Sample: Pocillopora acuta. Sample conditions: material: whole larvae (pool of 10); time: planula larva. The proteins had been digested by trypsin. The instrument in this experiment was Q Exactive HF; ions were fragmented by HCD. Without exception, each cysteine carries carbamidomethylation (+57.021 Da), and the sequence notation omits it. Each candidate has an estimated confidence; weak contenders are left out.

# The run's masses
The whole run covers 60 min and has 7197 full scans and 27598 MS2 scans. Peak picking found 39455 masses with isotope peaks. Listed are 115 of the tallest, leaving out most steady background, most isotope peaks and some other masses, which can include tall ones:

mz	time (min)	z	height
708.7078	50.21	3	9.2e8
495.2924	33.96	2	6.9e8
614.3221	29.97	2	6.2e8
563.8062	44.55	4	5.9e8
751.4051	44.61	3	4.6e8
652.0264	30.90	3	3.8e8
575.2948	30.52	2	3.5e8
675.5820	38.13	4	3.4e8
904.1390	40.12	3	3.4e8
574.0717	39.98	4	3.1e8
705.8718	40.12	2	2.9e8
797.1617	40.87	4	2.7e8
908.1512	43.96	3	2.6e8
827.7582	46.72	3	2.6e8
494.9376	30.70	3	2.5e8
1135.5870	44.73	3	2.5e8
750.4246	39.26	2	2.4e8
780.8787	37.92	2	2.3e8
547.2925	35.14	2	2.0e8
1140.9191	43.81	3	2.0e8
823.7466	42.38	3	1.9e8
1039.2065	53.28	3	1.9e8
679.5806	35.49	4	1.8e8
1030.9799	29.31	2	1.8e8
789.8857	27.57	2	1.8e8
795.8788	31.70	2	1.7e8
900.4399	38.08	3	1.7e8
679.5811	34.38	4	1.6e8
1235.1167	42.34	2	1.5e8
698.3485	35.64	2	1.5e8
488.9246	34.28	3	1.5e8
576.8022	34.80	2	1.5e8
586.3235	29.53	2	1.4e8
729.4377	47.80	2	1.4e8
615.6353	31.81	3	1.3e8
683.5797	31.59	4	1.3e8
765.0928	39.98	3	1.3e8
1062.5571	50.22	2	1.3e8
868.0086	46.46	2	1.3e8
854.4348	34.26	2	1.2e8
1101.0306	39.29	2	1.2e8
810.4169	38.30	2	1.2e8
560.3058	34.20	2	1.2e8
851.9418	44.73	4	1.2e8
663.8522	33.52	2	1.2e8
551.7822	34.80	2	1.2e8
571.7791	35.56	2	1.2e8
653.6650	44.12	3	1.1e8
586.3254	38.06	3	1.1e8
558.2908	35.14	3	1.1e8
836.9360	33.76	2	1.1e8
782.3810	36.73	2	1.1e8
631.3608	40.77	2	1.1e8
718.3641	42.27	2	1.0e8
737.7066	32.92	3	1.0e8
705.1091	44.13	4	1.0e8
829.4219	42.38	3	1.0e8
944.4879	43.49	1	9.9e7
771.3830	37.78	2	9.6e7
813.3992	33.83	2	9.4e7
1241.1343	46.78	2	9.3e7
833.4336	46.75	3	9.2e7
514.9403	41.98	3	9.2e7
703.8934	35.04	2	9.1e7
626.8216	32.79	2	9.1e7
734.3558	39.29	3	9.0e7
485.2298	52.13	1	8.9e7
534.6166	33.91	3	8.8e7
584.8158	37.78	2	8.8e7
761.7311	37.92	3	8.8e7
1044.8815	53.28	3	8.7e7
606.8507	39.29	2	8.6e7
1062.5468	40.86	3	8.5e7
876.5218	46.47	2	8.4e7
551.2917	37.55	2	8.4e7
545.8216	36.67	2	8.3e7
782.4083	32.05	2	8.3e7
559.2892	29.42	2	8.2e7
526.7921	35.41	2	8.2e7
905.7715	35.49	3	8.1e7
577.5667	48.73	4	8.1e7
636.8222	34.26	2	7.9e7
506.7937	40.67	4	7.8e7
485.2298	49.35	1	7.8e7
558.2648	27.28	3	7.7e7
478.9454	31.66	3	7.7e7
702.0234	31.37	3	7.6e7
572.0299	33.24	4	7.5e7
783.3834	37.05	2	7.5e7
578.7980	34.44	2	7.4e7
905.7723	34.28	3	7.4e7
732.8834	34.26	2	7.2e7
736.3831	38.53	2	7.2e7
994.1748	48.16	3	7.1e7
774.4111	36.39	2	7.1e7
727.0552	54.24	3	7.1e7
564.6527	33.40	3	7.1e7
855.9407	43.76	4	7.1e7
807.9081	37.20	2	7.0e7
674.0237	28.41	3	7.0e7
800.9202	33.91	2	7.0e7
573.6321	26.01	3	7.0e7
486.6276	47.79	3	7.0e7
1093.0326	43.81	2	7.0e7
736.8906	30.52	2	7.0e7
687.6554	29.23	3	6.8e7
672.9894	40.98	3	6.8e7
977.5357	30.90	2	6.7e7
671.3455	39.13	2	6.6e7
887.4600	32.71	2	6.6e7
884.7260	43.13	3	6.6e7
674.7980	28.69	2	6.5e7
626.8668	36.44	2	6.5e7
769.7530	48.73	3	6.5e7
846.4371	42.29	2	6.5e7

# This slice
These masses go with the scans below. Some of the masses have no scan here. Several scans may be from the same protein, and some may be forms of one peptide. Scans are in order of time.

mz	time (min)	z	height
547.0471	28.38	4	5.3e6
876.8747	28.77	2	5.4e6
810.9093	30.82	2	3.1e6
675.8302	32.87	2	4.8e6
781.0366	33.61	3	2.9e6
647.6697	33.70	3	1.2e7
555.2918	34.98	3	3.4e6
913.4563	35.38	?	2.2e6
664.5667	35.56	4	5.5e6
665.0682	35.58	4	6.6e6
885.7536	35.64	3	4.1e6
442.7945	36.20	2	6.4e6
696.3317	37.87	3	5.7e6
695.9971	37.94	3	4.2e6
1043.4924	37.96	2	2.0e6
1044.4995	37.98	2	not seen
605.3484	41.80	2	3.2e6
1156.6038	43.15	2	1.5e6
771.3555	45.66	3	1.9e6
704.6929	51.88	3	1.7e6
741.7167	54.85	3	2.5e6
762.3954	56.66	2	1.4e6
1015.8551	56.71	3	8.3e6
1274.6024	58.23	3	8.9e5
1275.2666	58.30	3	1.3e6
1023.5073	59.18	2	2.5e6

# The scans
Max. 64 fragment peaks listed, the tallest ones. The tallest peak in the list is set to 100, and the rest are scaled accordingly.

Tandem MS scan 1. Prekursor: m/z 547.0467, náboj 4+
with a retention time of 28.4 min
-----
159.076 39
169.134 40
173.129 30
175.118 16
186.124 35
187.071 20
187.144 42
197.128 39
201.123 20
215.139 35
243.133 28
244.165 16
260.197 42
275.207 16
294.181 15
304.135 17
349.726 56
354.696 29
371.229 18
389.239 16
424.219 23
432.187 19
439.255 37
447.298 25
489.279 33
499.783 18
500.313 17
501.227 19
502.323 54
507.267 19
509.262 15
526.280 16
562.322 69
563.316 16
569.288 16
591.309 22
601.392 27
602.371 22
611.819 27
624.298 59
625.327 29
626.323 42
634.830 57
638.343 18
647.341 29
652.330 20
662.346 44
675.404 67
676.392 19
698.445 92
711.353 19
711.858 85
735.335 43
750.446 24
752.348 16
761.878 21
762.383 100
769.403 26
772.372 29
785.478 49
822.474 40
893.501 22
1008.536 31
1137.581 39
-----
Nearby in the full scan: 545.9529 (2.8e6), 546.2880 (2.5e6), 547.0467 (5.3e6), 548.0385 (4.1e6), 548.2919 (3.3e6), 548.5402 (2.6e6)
Fragment ions: nothing assigned
First choice: unidentified

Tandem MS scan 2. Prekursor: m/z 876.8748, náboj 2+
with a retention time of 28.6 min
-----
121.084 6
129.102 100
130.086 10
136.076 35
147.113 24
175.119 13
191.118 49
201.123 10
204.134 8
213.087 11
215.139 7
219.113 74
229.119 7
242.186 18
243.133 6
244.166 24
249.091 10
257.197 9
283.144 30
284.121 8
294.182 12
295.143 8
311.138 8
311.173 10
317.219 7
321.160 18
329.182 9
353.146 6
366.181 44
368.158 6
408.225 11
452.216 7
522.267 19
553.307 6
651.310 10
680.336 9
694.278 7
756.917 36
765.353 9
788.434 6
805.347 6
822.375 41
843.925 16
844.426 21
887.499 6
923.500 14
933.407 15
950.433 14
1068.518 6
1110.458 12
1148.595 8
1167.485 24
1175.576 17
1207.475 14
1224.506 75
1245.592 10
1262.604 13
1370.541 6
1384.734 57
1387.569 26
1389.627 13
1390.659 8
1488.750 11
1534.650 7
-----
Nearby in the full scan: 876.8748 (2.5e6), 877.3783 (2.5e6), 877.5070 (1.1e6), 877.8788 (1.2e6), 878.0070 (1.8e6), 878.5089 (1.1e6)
Fragment ions: nothing assigned
First choice: unknown

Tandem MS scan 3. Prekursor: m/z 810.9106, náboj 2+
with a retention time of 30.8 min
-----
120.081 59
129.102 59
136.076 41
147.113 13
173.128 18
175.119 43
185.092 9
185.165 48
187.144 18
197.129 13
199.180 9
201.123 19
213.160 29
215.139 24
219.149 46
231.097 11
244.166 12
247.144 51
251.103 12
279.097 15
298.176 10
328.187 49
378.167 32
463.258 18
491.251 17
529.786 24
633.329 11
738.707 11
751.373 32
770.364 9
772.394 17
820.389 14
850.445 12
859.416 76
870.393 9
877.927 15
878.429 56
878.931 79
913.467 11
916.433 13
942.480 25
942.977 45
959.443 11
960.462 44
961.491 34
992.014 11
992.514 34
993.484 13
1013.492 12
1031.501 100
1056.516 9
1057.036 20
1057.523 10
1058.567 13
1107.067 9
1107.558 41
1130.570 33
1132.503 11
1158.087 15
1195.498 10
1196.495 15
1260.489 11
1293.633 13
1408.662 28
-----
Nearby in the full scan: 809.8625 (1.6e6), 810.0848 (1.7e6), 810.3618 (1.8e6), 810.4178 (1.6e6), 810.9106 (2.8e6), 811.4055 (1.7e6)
Fragment ions: imm(Y) (136.076); y_1 (175.119); a_2 (185.165); b_2 (213.160); b_3 (328.187); int VDY (378.167); a_4 (463.258); b_4 (491.251); y_7 (859.416); y_8 (960.462); y_9-H2O (1013.492); y_9 (1031.501); y_10 (1130.570); y_11 (1293.633); y_12 (1408.662)
First choice: IVDYVATPEELSER (0.99)

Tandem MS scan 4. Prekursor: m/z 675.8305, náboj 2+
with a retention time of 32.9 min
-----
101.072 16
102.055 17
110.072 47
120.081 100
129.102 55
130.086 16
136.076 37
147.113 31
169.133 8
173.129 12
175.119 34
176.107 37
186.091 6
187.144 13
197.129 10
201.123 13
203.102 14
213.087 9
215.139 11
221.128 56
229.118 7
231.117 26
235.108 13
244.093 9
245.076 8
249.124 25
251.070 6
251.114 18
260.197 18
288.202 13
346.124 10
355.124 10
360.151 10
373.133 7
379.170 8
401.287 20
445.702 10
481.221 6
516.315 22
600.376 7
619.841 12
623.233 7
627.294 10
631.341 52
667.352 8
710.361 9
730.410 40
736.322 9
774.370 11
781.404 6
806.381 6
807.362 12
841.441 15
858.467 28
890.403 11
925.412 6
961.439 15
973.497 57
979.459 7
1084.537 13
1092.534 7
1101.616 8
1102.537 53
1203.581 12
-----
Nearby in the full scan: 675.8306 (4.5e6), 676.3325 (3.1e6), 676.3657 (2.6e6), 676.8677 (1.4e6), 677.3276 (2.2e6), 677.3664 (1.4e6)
Fragment ions: imm(Q) (101.072); imm(E) (102.055); imm(F) (120.081); y_1 (175.119); int DI-CO (201.123); a_2 (221.128); int DI (229.118); int DQ (244.093); int ED (245.076); b_2 (249.124); y_2 (288.202); int TED (346.124); int EDQ-H2O (355.124); b_3-H2O (360.151); int EDQ (373.133); y_3 (401.287); y_4 (516.315); y_5 (631.341); y_6 (730.410); y_7-NH3 (841.441); y_7 (858.467); y_8 (973.497); y_9-H2O (1084.537); y_9 (1102.537); y_10 (1203.581)
First choice: FTEDQVDDILR (0.99)

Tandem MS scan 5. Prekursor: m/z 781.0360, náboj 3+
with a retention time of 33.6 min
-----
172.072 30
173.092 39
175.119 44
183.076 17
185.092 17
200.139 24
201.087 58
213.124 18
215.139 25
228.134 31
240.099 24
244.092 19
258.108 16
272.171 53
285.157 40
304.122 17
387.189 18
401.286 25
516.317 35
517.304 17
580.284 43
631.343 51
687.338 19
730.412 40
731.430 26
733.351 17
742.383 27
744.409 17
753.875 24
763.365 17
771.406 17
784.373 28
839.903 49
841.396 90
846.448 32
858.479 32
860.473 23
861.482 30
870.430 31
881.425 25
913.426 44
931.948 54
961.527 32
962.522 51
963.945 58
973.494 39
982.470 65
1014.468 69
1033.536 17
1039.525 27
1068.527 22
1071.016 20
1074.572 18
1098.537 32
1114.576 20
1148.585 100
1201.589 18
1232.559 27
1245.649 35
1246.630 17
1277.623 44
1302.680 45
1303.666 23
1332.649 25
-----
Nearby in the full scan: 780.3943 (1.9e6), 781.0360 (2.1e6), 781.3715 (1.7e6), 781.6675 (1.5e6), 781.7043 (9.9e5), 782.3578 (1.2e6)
Compared with scan 4, the neutral mass is about 990.44 Da heavier. Recurring here: that scan's y_1, y_3, y_4, y_5, y_6, y_7 and y_8.
Fragment ions: a_2 (173.092); y_1 (175.119); b_2-H2O (183.076); b_2 (201.087); y_3 (401.286); y_4 (516.317); y_5 (631.343); y_6 (730.412); y_12^2 (753.875); y_14^2 (839.903); y_7 (858.479); y_15-CH4SO^2 (881.425); y_15^2 (913.426); y_16-CH4SO^2 (931.948); y_16^2 (963.945); y_8 (973.494); y_17-CH4SO^2 (982.470); y_17^2 (1014.468); y_18^2 (1071.016); y_11-H2O (1332.649)
First choice: EALTTM[+15.9949]GDRFTEDQVDDILR (0.99)

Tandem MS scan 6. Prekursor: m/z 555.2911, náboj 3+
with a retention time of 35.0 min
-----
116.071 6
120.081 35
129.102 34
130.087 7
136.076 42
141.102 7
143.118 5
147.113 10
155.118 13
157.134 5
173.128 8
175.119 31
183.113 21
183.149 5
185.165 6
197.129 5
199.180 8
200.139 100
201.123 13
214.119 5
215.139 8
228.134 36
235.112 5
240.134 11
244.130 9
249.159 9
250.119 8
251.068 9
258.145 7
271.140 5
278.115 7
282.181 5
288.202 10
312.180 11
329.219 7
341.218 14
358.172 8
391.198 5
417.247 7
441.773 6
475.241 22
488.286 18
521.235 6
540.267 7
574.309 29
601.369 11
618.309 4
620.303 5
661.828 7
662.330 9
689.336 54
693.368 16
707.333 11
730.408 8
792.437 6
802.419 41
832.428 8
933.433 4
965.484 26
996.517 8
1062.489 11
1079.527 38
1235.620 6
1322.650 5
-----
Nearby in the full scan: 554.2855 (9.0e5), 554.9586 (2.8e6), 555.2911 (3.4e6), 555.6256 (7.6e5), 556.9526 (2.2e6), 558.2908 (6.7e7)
Fragment ions: imm(Y) (136.076); int IS-CO (173.128); y_1 (175.119); int IS-H2O (183.113); a_2 (200.139); int IS (201.123); int VN (214.119); b_2 (228.134); int ISG-H2O (240.134); int SGV (244.130); int NY-CO (250.119); int ISG (258.145); int GVN (271.140); int NY (278.115); y_2 (312.180); b_3 (341.218); int SGVN (358.172); int NYL (391.198); y_3 (475.241); y_8^2 (540.267); y_4 (574.309); y_10^2 (618.309); y_11^2 (661.828); y_11^2 iso1 (662.330); y_5 (689.336); y_6 (802.419); y_7 (965.484); y_8 (1079.527); y_10 (1235.620); y_11 (1322.650)
First choice: NLISGVNYLDVYHR isolated at M+1 (0.99)

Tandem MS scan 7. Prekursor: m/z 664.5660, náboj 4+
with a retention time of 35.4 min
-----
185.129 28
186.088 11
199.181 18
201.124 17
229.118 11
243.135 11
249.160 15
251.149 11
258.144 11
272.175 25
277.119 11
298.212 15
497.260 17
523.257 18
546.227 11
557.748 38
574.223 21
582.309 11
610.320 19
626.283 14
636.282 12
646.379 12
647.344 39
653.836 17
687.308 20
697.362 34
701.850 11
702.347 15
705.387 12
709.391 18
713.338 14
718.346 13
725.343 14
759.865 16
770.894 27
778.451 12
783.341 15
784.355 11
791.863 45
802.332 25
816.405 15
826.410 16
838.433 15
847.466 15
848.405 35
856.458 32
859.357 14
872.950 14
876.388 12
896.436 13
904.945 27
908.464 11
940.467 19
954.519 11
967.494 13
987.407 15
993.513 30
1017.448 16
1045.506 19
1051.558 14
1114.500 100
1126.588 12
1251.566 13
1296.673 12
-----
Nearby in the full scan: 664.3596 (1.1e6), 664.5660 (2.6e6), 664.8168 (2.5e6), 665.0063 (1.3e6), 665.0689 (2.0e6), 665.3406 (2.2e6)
Fragment ions: y_8^2 (497.260); a_5 (546.227); b_5 (574.223); y_5 (610.320); y_11^2 (653.836); b_6 (687.308); y_12^2 (697.362); y_6 (709.391); y_13^2 (770.894); b_7 (802.332); y_14-NH3^2 (826.410); y_7-H2O (838.433); y_7 (856.458); b_8 (859.357); b_9 (987.407); y_8 (993.513)
First choice: GSEHYLDGQQFSAEIHFVSYNVK (0.99)

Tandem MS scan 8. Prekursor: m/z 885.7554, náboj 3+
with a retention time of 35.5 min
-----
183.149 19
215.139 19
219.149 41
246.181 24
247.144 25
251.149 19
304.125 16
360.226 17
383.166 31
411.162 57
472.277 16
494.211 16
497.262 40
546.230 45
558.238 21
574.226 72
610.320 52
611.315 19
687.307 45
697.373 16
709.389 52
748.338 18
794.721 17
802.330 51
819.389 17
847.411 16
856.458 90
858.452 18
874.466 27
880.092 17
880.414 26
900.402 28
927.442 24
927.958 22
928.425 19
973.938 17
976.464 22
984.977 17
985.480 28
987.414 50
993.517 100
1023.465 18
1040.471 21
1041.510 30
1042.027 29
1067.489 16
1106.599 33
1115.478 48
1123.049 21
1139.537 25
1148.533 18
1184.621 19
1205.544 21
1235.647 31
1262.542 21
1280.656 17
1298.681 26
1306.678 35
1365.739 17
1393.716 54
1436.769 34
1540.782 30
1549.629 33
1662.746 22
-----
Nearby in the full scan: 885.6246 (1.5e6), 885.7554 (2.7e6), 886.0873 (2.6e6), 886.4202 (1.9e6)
Same neutral mass as scan 7, in a different charge state and at about the same time. Shared peaks include that scan's b_6, b_7, b_9, y_5, y_6, y_7, y_8 and y_8^2.
Fragment ions: int FV-CO (219.149); y_2 (246.181); int FV (247.144); int IH (251.149); y_3 (360.226); a_4 (383.166); b_4 (411.162); b_9^2 (494.211); y_8^2 (497.262); a_5 (546.230); b_10^2 (558.238); b_5 (574.226); y_5 (610.320); b_6 (687.307); y_6 (709.389); y_20^3 (794.721); b_7 (802.330); y_7 (856.458); b_16^2 (900.402); b_17^2 (973.938); y_17-NH3^2 (976.464); y_17^2 (984.977); y_17^2 iso1 (985.480); b_9 (987.414); y_8 (993.517); b_18^2 (1023.465); y_18^2 (1041.510); y_9 (1106.599); b_10 (1115.478); y_19^2 (1123.049); b_20^2 (1148.533); b_21^2 (1205.544); y_10 (1235.647); b_11 (1262.542); y_11 (1306.678); y_12 (1393.716); y_13 (1540.782); b_15 (1662.746)
First choice: GSEHYLDGQQFSAEIHFVSYNVK (0.99)

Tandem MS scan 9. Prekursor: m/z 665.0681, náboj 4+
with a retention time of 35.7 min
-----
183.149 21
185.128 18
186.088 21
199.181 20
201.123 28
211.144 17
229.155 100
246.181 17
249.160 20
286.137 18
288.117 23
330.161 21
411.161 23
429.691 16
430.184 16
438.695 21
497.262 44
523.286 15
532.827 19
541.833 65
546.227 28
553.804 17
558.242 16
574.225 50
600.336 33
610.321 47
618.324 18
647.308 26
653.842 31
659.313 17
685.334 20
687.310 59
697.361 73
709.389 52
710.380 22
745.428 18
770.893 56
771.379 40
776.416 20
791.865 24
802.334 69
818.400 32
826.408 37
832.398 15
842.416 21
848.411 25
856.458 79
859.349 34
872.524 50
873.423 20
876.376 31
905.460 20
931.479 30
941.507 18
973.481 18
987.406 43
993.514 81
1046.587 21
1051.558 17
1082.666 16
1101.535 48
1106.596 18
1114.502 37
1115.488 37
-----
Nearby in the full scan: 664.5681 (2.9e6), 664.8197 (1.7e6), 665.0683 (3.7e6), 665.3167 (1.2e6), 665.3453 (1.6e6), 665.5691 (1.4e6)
Fragment ions: int GQ (186.088); y_2-NH3 (229.155); y_2 (246.181); int LDG (286.137); int SAE (288.117); b_4 (411.161); b_8^2 (430.184); y_8^2 (497.262); y_4 (523.286); a_5 (546.227); y_9^2 (553.804); b_10^2 (558.242); b_5 (574.225); y_5 (610.321); y_10^2 (618.324); y_11^2 (653.842); a_6 (659.313); b_6 (687.310); y_12^2 (697.361); y_6 (709.389); y_13^2 (770.893); b_7 (802.334); y_14-NH3^2 (826.408); y_7 (856.458); b_8 (859.349); b_9 (987.406); y_8 (993.514); y_9 (1106.596); b_10 (1115.488)
First choice: GSEHYLDGQQFSAEIHFVSYNVK isolated at M+2 (0.99)

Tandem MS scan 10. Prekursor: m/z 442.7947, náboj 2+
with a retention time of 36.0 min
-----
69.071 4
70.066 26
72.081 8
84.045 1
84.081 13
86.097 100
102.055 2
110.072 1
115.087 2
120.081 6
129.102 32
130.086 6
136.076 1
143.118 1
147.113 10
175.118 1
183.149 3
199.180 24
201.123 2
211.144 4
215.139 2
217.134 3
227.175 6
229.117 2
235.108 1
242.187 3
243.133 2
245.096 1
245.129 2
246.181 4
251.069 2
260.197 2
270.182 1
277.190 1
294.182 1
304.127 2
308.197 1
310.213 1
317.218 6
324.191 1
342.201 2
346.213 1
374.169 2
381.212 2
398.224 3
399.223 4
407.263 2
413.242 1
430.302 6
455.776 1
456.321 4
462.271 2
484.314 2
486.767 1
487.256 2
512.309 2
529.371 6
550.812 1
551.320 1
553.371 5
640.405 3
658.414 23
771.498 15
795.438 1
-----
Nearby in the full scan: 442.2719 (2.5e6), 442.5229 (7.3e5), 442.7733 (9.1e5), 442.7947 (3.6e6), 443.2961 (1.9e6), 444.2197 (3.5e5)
Fragment ions: imm(V) (72.081); imm(E-H2O) (84.045); imm(K-NH3) (84.081); imm(L/I) (86.097); imm(E) (102.055); y_1-H2O (129.102); y_1-NH3 (130.086); y_1 (147.113); a_2 (199.180); int EV-CO (201.123); int LE-CO (215.139); b_2 (227.175); int EV (229.117); y_2-H2O (242.187); int LE (243.133); y_2 (260.197); int VLG (270.182); y_3 (317.218); int LEV-H2O (324.191); int LEV (342.201); int EVLG (399.223); y_4 (430.302); y_5 (529.371); y_6-H2O (640.405); y_6 (658.414); y_7 (771.498)
First choice: ILEVLGIK (0.95)

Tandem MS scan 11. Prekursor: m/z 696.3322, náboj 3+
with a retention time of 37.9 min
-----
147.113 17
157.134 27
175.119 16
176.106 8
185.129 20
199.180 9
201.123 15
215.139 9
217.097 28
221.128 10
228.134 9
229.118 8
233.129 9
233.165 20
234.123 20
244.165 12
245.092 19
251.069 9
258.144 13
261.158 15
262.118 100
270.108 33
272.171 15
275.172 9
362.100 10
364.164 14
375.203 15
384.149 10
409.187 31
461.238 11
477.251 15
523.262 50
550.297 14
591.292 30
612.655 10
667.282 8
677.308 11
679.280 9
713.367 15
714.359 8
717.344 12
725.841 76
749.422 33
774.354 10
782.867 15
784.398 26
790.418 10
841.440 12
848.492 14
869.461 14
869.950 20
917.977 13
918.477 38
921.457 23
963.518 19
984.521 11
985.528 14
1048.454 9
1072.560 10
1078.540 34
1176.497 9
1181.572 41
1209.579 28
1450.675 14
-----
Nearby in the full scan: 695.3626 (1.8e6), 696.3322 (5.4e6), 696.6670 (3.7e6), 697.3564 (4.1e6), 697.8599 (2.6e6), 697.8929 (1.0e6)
Fragment ions: y_1 (147.113); int LN (228.134); int FL-CO (233.165); a_2 (234.123); b_2-NH3 (245.092); y_2-NH3 (258.144); int FL (261.158); b_2 (262.118); int PGD (270.108); y_2 (275.172); int NFL (375.203); int NPGD (384.149); b_3 (409.187); y_7^2 (461.238); y_4 (550.297); y_9^2 (591.292); int PGDPYH (667.282); y_11^2 (677.308); y_5 (713.367); y_12^2 (725.841); y_13-NH3^2 (774.354); y_13^2 (782.867); y_6 (784.398); y_7 (921.457); y_9 (1181.572); y_12 (1450.675)
First choice: FNFLNPGDPYHAYFQQK isolated at M+1 (0.99)

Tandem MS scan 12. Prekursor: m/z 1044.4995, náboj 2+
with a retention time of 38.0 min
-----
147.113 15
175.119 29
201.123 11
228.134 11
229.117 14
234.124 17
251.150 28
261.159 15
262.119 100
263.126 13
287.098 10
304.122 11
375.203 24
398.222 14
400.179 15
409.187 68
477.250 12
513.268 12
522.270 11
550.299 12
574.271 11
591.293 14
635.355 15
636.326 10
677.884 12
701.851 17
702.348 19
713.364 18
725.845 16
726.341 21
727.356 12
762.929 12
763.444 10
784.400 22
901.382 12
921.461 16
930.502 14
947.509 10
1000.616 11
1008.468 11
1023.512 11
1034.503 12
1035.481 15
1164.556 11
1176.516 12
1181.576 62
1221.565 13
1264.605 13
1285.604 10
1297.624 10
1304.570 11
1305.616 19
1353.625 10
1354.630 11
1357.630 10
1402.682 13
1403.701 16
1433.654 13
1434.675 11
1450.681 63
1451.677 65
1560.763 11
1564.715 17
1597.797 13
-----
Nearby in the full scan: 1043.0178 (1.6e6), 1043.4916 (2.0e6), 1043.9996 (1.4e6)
Fragment ions: y_1 (147.113); int LN (228.134); a_2 (234.124); int FL (261.159); b_2 (262.119); int NFL (375.203); b_3 (409.187); b_4 (522.270); y_4 (550.299); y_9^2 (591.293); y_5 (713.364); y_12^2 (725.845); y_12^2 iso1 (726.341); y_6 (784.400); y_7 (921.461); precursor-H2O^2 (1034.503); y_9-NH3 (1164.556); y_9 (1181.576); y_11 (1353.625); y_11 iso1 (1354.630); y_12-NH3 (1433.654); y_12 (1450.681); y_12 iso1 (1451.677); y_13 (1564.715)
First choice: FNFLNPGDPYHAYFQQK isolated at M+2 (0.99)

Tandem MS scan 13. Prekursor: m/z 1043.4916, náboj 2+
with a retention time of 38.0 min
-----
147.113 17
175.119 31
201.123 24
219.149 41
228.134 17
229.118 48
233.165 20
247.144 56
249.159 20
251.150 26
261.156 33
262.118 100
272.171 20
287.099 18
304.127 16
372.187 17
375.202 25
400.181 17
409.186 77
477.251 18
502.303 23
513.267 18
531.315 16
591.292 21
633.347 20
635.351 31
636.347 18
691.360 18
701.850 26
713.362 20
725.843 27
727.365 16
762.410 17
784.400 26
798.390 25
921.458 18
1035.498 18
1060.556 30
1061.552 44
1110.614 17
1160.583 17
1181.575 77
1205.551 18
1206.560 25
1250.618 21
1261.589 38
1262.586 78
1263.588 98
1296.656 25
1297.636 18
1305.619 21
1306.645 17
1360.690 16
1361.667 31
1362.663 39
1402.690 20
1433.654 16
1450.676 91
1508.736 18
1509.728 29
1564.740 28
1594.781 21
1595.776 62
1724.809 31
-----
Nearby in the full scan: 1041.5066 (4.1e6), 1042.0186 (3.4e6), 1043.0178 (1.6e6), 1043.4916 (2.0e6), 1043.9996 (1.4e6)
Fragment ions: y_1 (147.113); b_2 (262.118); int NFL (375.202); b_3 (409.186); y_9^2 (591.292); y_5 (713.362); y_12^2 (725.843); y_6 (784.400); y_7 (921.458); y_9 (1181.575); y_12-NH3 (1433.654); y_12 (1450.676)
First choice: FNFLNPGDPYHAYFQQK (0.99)

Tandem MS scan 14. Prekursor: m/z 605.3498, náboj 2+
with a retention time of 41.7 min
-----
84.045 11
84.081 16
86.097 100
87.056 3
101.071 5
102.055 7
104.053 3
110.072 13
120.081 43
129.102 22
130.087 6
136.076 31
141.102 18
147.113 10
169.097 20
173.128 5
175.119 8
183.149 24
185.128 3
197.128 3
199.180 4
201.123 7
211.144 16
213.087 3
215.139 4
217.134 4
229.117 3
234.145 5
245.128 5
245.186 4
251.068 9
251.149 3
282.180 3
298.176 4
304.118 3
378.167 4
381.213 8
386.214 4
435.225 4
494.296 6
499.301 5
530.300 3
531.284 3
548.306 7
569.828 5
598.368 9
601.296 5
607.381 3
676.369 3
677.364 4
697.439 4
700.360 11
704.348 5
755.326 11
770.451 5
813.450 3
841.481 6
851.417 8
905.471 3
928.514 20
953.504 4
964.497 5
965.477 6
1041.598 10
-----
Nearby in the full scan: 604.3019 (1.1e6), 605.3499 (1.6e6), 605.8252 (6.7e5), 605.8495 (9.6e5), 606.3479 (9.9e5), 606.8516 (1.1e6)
Fragment ions: imm(K-NH3) (84.081); imm(L/I) (86.097); imm(F) (120.081); y_1-H2O (129.102); y_1-NH3 (130.087); imm(Y) (136.076); a_2 (141.102); y_1 (147.113); b_2 (169.097); int LS-CO (173.128); int PL-CO (183.149); int LS (201.123); int PL (211.144); y_2 (234.145); b_3 (282.180); int PLS (298.176); y_3 (381.213); int LSAY (435.225); y_4 (494.296); y_10^2 (569.828); y_5 (607.381); y_6 (770.451); y_7 (841.481); y_8 (928.514); y_9 (1041.598)
First choice: APLSAYLLFSK (0.99)

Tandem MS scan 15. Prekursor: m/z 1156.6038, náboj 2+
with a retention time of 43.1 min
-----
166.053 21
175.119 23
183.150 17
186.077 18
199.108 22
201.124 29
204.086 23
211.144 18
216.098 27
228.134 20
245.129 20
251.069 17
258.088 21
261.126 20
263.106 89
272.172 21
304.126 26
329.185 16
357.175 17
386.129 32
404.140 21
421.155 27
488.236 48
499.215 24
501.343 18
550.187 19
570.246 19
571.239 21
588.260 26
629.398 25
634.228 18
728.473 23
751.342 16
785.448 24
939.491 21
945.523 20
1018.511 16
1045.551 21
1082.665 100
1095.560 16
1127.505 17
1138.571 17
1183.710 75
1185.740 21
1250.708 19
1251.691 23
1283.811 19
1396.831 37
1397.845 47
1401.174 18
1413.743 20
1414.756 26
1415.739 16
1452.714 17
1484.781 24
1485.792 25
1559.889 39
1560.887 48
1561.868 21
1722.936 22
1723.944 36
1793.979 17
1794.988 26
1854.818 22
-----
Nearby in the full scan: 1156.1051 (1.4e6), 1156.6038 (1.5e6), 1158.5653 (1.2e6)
Fragment ions: b_4-H2O (386.129); b_4 (404.140); b_5-H2O (499.215); y_4 (501.343); b_6-H2O (570.246); b_6-NH3 (571.239); b_6 (588.260); y_5 (629.398); y_6 (728.473); y_17-NH3^2 (945.523); y_19-H2O^2 (1045.551); y_10 (1082.665); b_10 (1127.505); y_11 (1183.710); y_13 (1396.831); y_13 iso1 (1397.845); y_14 (1559.889); y_14 iso1 (1560.887); y_15 (1722.936); y_15 iso1 (1723.944); y_16 (1793.979); y_16 iso1 (1794.988)
First choice: DSNSLAYYNVTPASVVQLQLK isolated at M+2 (0.99)

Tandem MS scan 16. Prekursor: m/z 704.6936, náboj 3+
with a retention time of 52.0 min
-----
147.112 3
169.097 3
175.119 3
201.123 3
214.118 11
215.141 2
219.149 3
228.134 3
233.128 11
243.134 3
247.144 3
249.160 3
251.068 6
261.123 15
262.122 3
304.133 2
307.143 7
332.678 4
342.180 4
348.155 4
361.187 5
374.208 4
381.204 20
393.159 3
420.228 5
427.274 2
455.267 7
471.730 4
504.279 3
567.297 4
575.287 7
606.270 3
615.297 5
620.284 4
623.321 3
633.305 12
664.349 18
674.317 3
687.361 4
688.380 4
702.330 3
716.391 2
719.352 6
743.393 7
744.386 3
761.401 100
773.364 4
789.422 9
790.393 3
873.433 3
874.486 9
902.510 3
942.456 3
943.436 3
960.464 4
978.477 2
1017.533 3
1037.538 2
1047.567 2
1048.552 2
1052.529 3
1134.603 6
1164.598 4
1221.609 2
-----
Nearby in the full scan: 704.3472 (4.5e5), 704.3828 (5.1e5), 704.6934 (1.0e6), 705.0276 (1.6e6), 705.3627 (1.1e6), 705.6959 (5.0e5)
Fragment ions: y_1 (147.112); b_2 (214.118); int NL (228.134); y_2 (307.143); y_5^2 (332.678); int PPF (342.180); int AP[+15.9949]Y (348.155); b_3 (361.187); int YIP (374.208); y_6^2 (381.204); int NFM (393.159); y_3 (420.228); int IPPF (455.267); y_4 (567.297); b_5 (606.270); int PPFLC (615.297); y_5 (664.349); b_6-NH3 (702.330); b_6 (719.352); y_6 (761.401); b_7-NH3 (773.364); b_7 (790.393); b_8-H2O (873.433); y_7 (874.486)
First choice: VNFMNLATAP[+15.9949]YIPPFLCK (0.70)

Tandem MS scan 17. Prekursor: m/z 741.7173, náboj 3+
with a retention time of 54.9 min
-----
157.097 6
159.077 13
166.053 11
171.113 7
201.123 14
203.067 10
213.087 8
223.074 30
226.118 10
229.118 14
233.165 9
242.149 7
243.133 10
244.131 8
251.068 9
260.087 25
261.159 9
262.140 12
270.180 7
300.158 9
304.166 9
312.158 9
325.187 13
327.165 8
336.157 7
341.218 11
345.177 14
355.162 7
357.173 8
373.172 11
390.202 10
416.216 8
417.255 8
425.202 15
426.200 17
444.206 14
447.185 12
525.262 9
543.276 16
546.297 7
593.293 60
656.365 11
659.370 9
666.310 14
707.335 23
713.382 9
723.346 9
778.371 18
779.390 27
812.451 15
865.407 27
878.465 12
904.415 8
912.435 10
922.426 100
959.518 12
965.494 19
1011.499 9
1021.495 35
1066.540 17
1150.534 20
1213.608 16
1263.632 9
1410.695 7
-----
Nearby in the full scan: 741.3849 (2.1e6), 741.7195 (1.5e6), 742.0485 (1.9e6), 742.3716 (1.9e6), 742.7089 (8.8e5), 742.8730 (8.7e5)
Fragment ions: int GV (157.097); int SA (159.077); int GL (171.113); int EV-CO (201.123); b_2 (203.067); int EV (229.118); int FL-CO (233.165); int GLA (242.149); int LE (243.133); y_2-H2O (244.131); b_3 (260.087); int FL (261.159); y_2 (262.140); int VLG (270.180); int GVF (304.166); int GLAV (341.218); a_4 (345.177); b_4-H2O (355.162); b_4 (373.172); int FLE (390.202); a_5 (416.216); y_3 (425.202); b_5-H2O (426.200); b_5 (444.206); int PAYD (447.185); b_6-H2O (525.262); b_6 (543.276); y_5 (593.293); b_7 (656.365); y_6 (707.335); b_8 (713.382); y_7 (778.371); b_9 (812.451); y_8 (865.407); y_9-H2O (904.415); y_9 (922.426); b_10 (959.518); y_10 (1021.495); y_11 (1150.534); y_12 (1263.632); y_13 (1410.695)
First choice: SDGLAVLGVFLEVGSANPAYDK isolated at M+1 (0.99)

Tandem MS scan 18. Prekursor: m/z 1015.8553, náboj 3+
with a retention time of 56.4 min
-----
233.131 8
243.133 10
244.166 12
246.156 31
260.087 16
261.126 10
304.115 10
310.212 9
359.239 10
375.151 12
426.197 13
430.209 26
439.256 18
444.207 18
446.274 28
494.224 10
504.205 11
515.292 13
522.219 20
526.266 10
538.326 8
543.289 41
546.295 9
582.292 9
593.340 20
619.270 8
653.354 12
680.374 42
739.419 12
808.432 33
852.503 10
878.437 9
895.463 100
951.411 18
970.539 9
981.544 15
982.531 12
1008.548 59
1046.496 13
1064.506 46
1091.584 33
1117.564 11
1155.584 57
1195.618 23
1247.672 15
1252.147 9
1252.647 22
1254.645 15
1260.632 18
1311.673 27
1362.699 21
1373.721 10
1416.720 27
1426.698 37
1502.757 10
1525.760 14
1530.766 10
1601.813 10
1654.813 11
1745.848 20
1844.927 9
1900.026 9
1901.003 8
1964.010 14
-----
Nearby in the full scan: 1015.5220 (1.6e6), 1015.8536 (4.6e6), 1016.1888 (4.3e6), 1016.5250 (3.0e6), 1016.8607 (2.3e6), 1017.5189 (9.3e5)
Fragment ions: b_3 (260.087); b_5-H2O (426.197); b_5 (444.207); y_9^2 (543.289); y_5 (582.292); y_8 (970.539); y_20^2 (1117.564); y_22^2 (1195.618); y_23^2 (1252.147); y_23^2 iso1 (1252.647); b_26-NH3^2 (1362.699); y_12 (1416.720); y_13 (1530.766); y_14 (1601.813); y_16 (1745.848); y_17 (1844.927)
First choice: SDGLAVLGVFLEVGSANPAYDKFLNYASK (0.90)

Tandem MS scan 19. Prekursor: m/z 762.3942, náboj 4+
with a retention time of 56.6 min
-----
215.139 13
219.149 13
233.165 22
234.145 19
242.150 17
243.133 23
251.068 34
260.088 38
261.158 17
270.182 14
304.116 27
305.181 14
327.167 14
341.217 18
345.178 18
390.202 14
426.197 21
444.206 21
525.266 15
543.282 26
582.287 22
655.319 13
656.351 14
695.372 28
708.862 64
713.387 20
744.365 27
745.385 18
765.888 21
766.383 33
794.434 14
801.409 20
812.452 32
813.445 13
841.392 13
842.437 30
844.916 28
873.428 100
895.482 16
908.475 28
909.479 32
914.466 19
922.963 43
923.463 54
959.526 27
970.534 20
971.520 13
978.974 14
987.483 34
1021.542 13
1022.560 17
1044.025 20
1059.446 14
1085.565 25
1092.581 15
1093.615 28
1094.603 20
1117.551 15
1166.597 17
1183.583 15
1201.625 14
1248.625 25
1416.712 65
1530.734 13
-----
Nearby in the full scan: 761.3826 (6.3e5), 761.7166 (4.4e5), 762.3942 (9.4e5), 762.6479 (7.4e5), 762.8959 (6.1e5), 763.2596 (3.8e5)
Fragment ions: int LE-CO (215.139); int FL-CO (233.165); y_2 (234.145); int GLA (242.150); int LE (243.133); b_3 (260.088); int FL (261.158); int VLG (270.182); y_3 (305.181); int GLAV (341.217); int FLE (390.202); b_5-H2O (426.197); b_5 (444.206); b_6-H2O (525.266); b_6 (543.282); y_5 (582.287); y_6 (695.372); y_12^2 (708.862); b_8 (713.387); y_13^2 (765.888); y_13^2 iso1 (766.383); b_9-H2O (794.434); y_14^2 (801.409); b_9 (812.452); y_7 (842.437); y_15^2 (844.916); y_16^2 (873.428); y_17^2 (922.963); y_17^2 iso1 (923.463); b_10 (959.526); y_8 (970.534); y_18-NH3^2 (978.974); y_18^2 (987.483); y_19^2 (1044.025); y_9 (1085.565); y_20^2 (1117.551); y_10 (1248.625); y_12 (1416.712)
First choice: SDGLAVLGVFLEVGSANPAYDKFLNYASK isolated at M+1 (0.99)

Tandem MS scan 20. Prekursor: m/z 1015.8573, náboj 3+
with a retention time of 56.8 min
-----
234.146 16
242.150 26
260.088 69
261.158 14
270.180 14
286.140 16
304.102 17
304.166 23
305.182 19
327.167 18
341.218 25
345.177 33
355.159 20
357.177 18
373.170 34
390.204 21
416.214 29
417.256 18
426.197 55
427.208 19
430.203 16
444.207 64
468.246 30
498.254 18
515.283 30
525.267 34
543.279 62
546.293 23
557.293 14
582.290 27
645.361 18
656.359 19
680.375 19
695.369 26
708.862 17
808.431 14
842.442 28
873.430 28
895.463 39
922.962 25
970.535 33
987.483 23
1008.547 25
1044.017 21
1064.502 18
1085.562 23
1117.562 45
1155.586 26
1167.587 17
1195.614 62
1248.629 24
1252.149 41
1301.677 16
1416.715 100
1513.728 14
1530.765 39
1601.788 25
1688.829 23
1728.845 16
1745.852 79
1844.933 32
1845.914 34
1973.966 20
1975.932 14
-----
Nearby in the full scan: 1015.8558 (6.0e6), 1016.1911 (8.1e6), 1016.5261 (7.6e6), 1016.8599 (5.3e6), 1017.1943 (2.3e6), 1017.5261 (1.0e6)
Same precursor as scan 18 and at about the same time. The peaks in common include that scan's y_12, y_13, y_14, y_16, y_17, y_20^2, y_22^2 and y_23^2.
Fragment ions: y_2 (234.146); int GLA (242.150); b_3 (260.088); int FL (261.158); int VLG (270.180); int DGL (286.140); int GVF (304.166); y_3 (305.182); int GLAV (341.218); a_4 (345.177); b_4-H2O (355.159); int DGLA (357.177); b_4 (373.170); int FLE (390.204); a_5 (416.214); b_5-H2O (426.197); b_5 (444.207); y_4 (468.246); a_6 (515.283); b_6-H2O (525.267); b_6 (543.279); y_5 (582.290); b_7 (656.359); y_6 (695.369); y_12^2 (708.862); y_7 (842.442); y_16^2 (873.430); y_17^2 (922.962); y_8 (970.535); y_18^2 (987.483); y_19^2 (1044.017); y_9 (1085.562); y_20^2 (1117.562); b_23-NH3^2 (1167.587); y_22^2 (1195.614); y_10 (1248.629); y_23^2 (1252.149); y_24^2 (1301.677); y_12 (1416.715); y_13-NH3 (1513.728); y_13 (1530.765); y_14 (1601.788); y_15 (1688.829); y_16 (1745.852); y_17 (1844.933); y_18 (1973.966)
First choice: SDGLAVLGVFLEVGSANPAYDKFLNYASK (0.99)

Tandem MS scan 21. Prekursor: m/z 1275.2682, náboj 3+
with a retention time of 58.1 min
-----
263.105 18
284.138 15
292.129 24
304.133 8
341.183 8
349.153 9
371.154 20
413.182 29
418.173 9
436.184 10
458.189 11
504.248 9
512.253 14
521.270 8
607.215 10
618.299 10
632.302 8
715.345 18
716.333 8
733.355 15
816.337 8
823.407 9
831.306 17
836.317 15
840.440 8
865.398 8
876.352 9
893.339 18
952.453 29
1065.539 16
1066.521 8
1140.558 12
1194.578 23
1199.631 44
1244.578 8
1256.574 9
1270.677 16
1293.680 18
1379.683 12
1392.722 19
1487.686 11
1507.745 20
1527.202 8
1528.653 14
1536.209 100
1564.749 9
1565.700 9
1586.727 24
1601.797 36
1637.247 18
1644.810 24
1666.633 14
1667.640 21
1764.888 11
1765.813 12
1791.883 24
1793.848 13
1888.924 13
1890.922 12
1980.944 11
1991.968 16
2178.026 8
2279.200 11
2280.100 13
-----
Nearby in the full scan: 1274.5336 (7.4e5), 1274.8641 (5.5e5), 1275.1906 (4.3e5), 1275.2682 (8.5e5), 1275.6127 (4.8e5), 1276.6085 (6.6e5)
Fragment ions: b_2 (292.129); b_3 (349.153); b_4-H2O (418.173); b_4 (436.184); int PGCYE (607.215); b_6-H2O (632.302); b_7-H2O (733.355); y_9 (952.453); y_10 (1065.539); y_11 (1194.578); b_22-NH3^2 (1256.574); y_13 (1392.722); y_26^2 (1487.686); y_14 (1507.745); y_27-H2O^2 (1527.202); y_27^2 (1536.209); y_28^2 (1586.727); y_29^2 (1637.247); y_15 (1644.810); y_32^2 (1765.813); y_16 (1791.883); y_17 (1890.922); y_18 (1991.968); b_19 (2178.026)
First choice: YQGSLTTPGCYESVTWTVFHDVVEISSSQVSAMR isolated at M+2 (0.90)

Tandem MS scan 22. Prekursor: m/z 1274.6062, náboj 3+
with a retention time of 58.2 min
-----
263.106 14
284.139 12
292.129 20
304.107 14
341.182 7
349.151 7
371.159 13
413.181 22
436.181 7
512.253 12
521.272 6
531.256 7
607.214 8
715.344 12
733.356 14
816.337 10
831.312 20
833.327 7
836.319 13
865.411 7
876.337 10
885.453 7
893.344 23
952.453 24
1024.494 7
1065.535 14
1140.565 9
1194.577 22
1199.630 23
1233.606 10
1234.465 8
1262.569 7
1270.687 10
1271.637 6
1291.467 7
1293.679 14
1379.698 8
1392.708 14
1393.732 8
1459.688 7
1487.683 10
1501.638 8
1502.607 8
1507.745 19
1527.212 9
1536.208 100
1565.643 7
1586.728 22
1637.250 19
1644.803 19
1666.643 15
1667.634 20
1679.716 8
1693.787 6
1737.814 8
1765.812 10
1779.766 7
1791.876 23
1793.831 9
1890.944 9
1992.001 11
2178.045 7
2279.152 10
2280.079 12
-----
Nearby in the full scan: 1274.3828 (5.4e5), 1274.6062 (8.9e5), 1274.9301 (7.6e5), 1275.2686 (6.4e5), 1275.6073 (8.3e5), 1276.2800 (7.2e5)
Fragment ions: b_2 (292.129); b_3 (349.151); b_4 (436.181); b_5-H2O (531.256); int PGCYE (607.214); b_7-H2O (733.356); y_8 (865.411); y_9 (952.453); y_10 (1065.535); y_11 (1194.577); y_13 (1392.708); y_26^2 (1487.683); y_14 (1507.745); y_27-H2O^2 (1527.212); y_27^2 (1536.208); y_28^2 (1586.728); y_29^2 (1637.250); y_15 (1644.803); y_30^2 (1693.787); y_32^2 (1765.812); y_16 (1791.876); y_17 (1890.944); y_18 (1992.001); y_19 (2178.045); y_20 (2279.152)
First choice: YQGSLTTPGCYESVTWTVFHDVVEISSSQVSAMR (0.90)

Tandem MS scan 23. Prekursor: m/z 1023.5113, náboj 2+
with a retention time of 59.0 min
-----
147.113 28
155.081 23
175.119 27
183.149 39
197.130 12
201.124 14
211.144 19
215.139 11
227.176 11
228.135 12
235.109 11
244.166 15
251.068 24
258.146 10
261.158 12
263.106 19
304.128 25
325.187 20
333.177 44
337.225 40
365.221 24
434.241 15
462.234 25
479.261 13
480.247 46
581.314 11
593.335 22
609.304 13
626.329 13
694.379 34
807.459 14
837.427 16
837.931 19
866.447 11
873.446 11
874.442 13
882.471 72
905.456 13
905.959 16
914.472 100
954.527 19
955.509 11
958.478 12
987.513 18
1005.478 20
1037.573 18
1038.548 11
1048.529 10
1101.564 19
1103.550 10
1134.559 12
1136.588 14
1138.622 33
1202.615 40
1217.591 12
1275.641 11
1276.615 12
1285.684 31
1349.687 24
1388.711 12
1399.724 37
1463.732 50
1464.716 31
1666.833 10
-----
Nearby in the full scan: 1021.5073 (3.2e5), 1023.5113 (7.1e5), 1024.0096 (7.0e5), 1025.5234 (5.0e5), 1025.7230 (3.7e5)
Fragment ions: y_1 (147.113); y_2-H2O (258.146); int PIN (325.187); y_3 (333.177); int PGPI (365.221); y_4-H2O (462.234); int PGPIN (479.261); y_4 (480.247); y_5 (593.335); int PGPINF (626.329); y_6 (694.379); y_7 (807.459); y_14^2 (837.427); y_14^2 iso1 (837.931); y_16-CH4SO^2 (882.471); y_16-H2O^2 (905.456); y_16-NH3^2 (905.959); y_16^2 (914.472); y_8 (954.527); y_9-CH4SO (1037.573); y_9 (1101.564); y_10-CH4SO (1138.622); y_10 (1202.615); y_11-CH4SO (1285.684); y_11 (1349.687); y_12-CH4SO (1399.724); y_12 (1463.732)
First choice: MSPGPINFTM[+15.9949]FLTLFGEK (0.99)

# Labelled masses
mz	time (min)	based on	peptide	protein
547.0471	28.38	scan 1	not assigned	-
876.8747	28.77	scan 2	not assigned	-
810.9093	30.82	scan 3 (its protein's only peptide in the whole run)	IVDYVATPEELSER	Enoyl reductase (ER) domain-containing protein (A0A3M6TYP5) (rests on one peptide)
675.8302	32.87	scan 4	FTEDQVDDILR	EF-hand domain-containing protein (A0AAU9XHD3)
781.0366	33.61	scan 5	EALTTM[+15.9949]GDRFTEDQVDDILR	EF-hand domain-containing protein (A0AAU9XHD3)
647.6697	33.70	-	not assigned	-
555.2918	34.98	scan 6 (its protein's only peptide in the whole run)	NLISGVNYLDVYHR isolated at M+1	Enoyl reductase (ER) domain-containing protein (A0A3M6TYP5) (rests on one peptide)
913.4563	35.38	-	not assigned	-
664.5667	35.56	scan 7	GSEHYLDGQQFSAEIHFVSYNVK	Carbonic anhydrase (A0A3M6TK04)
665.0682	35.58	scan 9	GSEHYLDGQQFSAEIHFVSYNVK isolated at M+2	Carbonic anhydrase (A0A3M6TK04)
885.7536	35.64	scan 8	GSEHYLDGQQFSAEIHFVSYNVK	Carbonic anhydrase (A0A3M6TK04)
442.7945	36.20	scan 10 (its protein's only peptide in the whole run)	ILEVLGIK	Uncharacterized protein (A0A3M6UHE3) (rests on one peptide)
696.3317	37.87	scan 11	FNFLNPGDPYHAYFQQK isolated at M+1	Splicing factor 3A subunit 1 (A0A3M6U9R5)
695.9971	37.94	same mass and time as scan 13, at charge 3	FNFLNPGDPYHAYFQQK	Splicing factor 3A subunit 1 (A0A3M6U9R5)
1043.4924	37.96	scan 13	FNFLNPGDPYHAYFQQK	Splicing factor 3A subunit 1 (A0A3M6U9R5)
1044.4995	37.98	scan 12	FNFLNPGDPYHAYFQQK isolated at M+2	Splicing factor 3A subunit 1 (A0A3M6U9R5)
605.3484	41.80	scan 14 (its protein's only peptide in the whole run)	APLSAYLLFSK	HMG box domain-containing protein (A0A3M6TG94) (rests on one peptide)
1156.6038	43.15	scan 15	DSNSLAYYNVTPASVVQLQLK isolated at M+2	Splicing factor 3A subunit 1 (A0A3M6U9R5)
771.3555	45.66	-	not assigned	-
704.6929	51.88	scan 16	VNFMNLATAP[+15.9949]YIPPFLCK (uncertain)	-
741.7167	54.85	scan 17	SDGLAVLGVFLEVGSANPAYDK isolated at M+1	Carbonic anhydrase (A0A3M6TK04)
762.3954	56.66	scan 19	SDGLAVLGVFLEVGSANPAYDKFLNYASK isolated at M+1	Carbonic anhydrase (A0A3M6TK04)
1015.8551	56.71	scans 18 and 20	SDGLAVLGVFLEVGSANPAYDKFLNYASK	Carbonic anhydrase (A0A3M6TK04)
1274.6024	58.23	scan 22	YQGSLTTPGCYESVTWTVFHDVVEISSSQVSAMR	Carbonic anhydrase (A0A3M6TK04)
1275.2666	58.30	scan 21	YQGSLTTPGCYESVTWTVFHDVVEISSSQVSAMR isolated at M+2	Carbonic anhydrase (A0A3M6TK04)
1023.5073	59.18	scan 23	MSPGPINFTM[+15.9949]FLTLFGEK	EF-hand domain-containing protein (A0AAU9XHD3)

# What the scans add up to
- Scans 3 and 6: 2 peptides of Enoyl reductase (ER) domain-containing protein (pdam_00018713, A0A3M6TYP5, Pocillopora damicornis). These scans cover residues 5-18 and 250-263 of its 309 residues.
- Scans 4, 5 and 23: 3 peptides of EF-hand domain-containing protein (PMEA_00023583, A0AAU9XHD3, Pocillopora meandrina). These scans cover residues 76-93 and 125-144 of its 359 residues.
- Scans 7, 8, 9, 17, 18, 19, 20, 21 and 22: 4 peptides of Carbonic anhydrase (pdam_00008915, A0A3M6TK04, Pocillopora damicornis). These scans cover residues 123-145, 156-184 and 213-246 of its 314 residues.
- Scans 11, 12, 13 and 15: 2 peptides of Splicing factor 3A subunit 1 (pdam_00006936, A0A3M6U9R5, Pocillopora damicornis). These scans cover residues 32-48 and 690-710 of its 717 residues.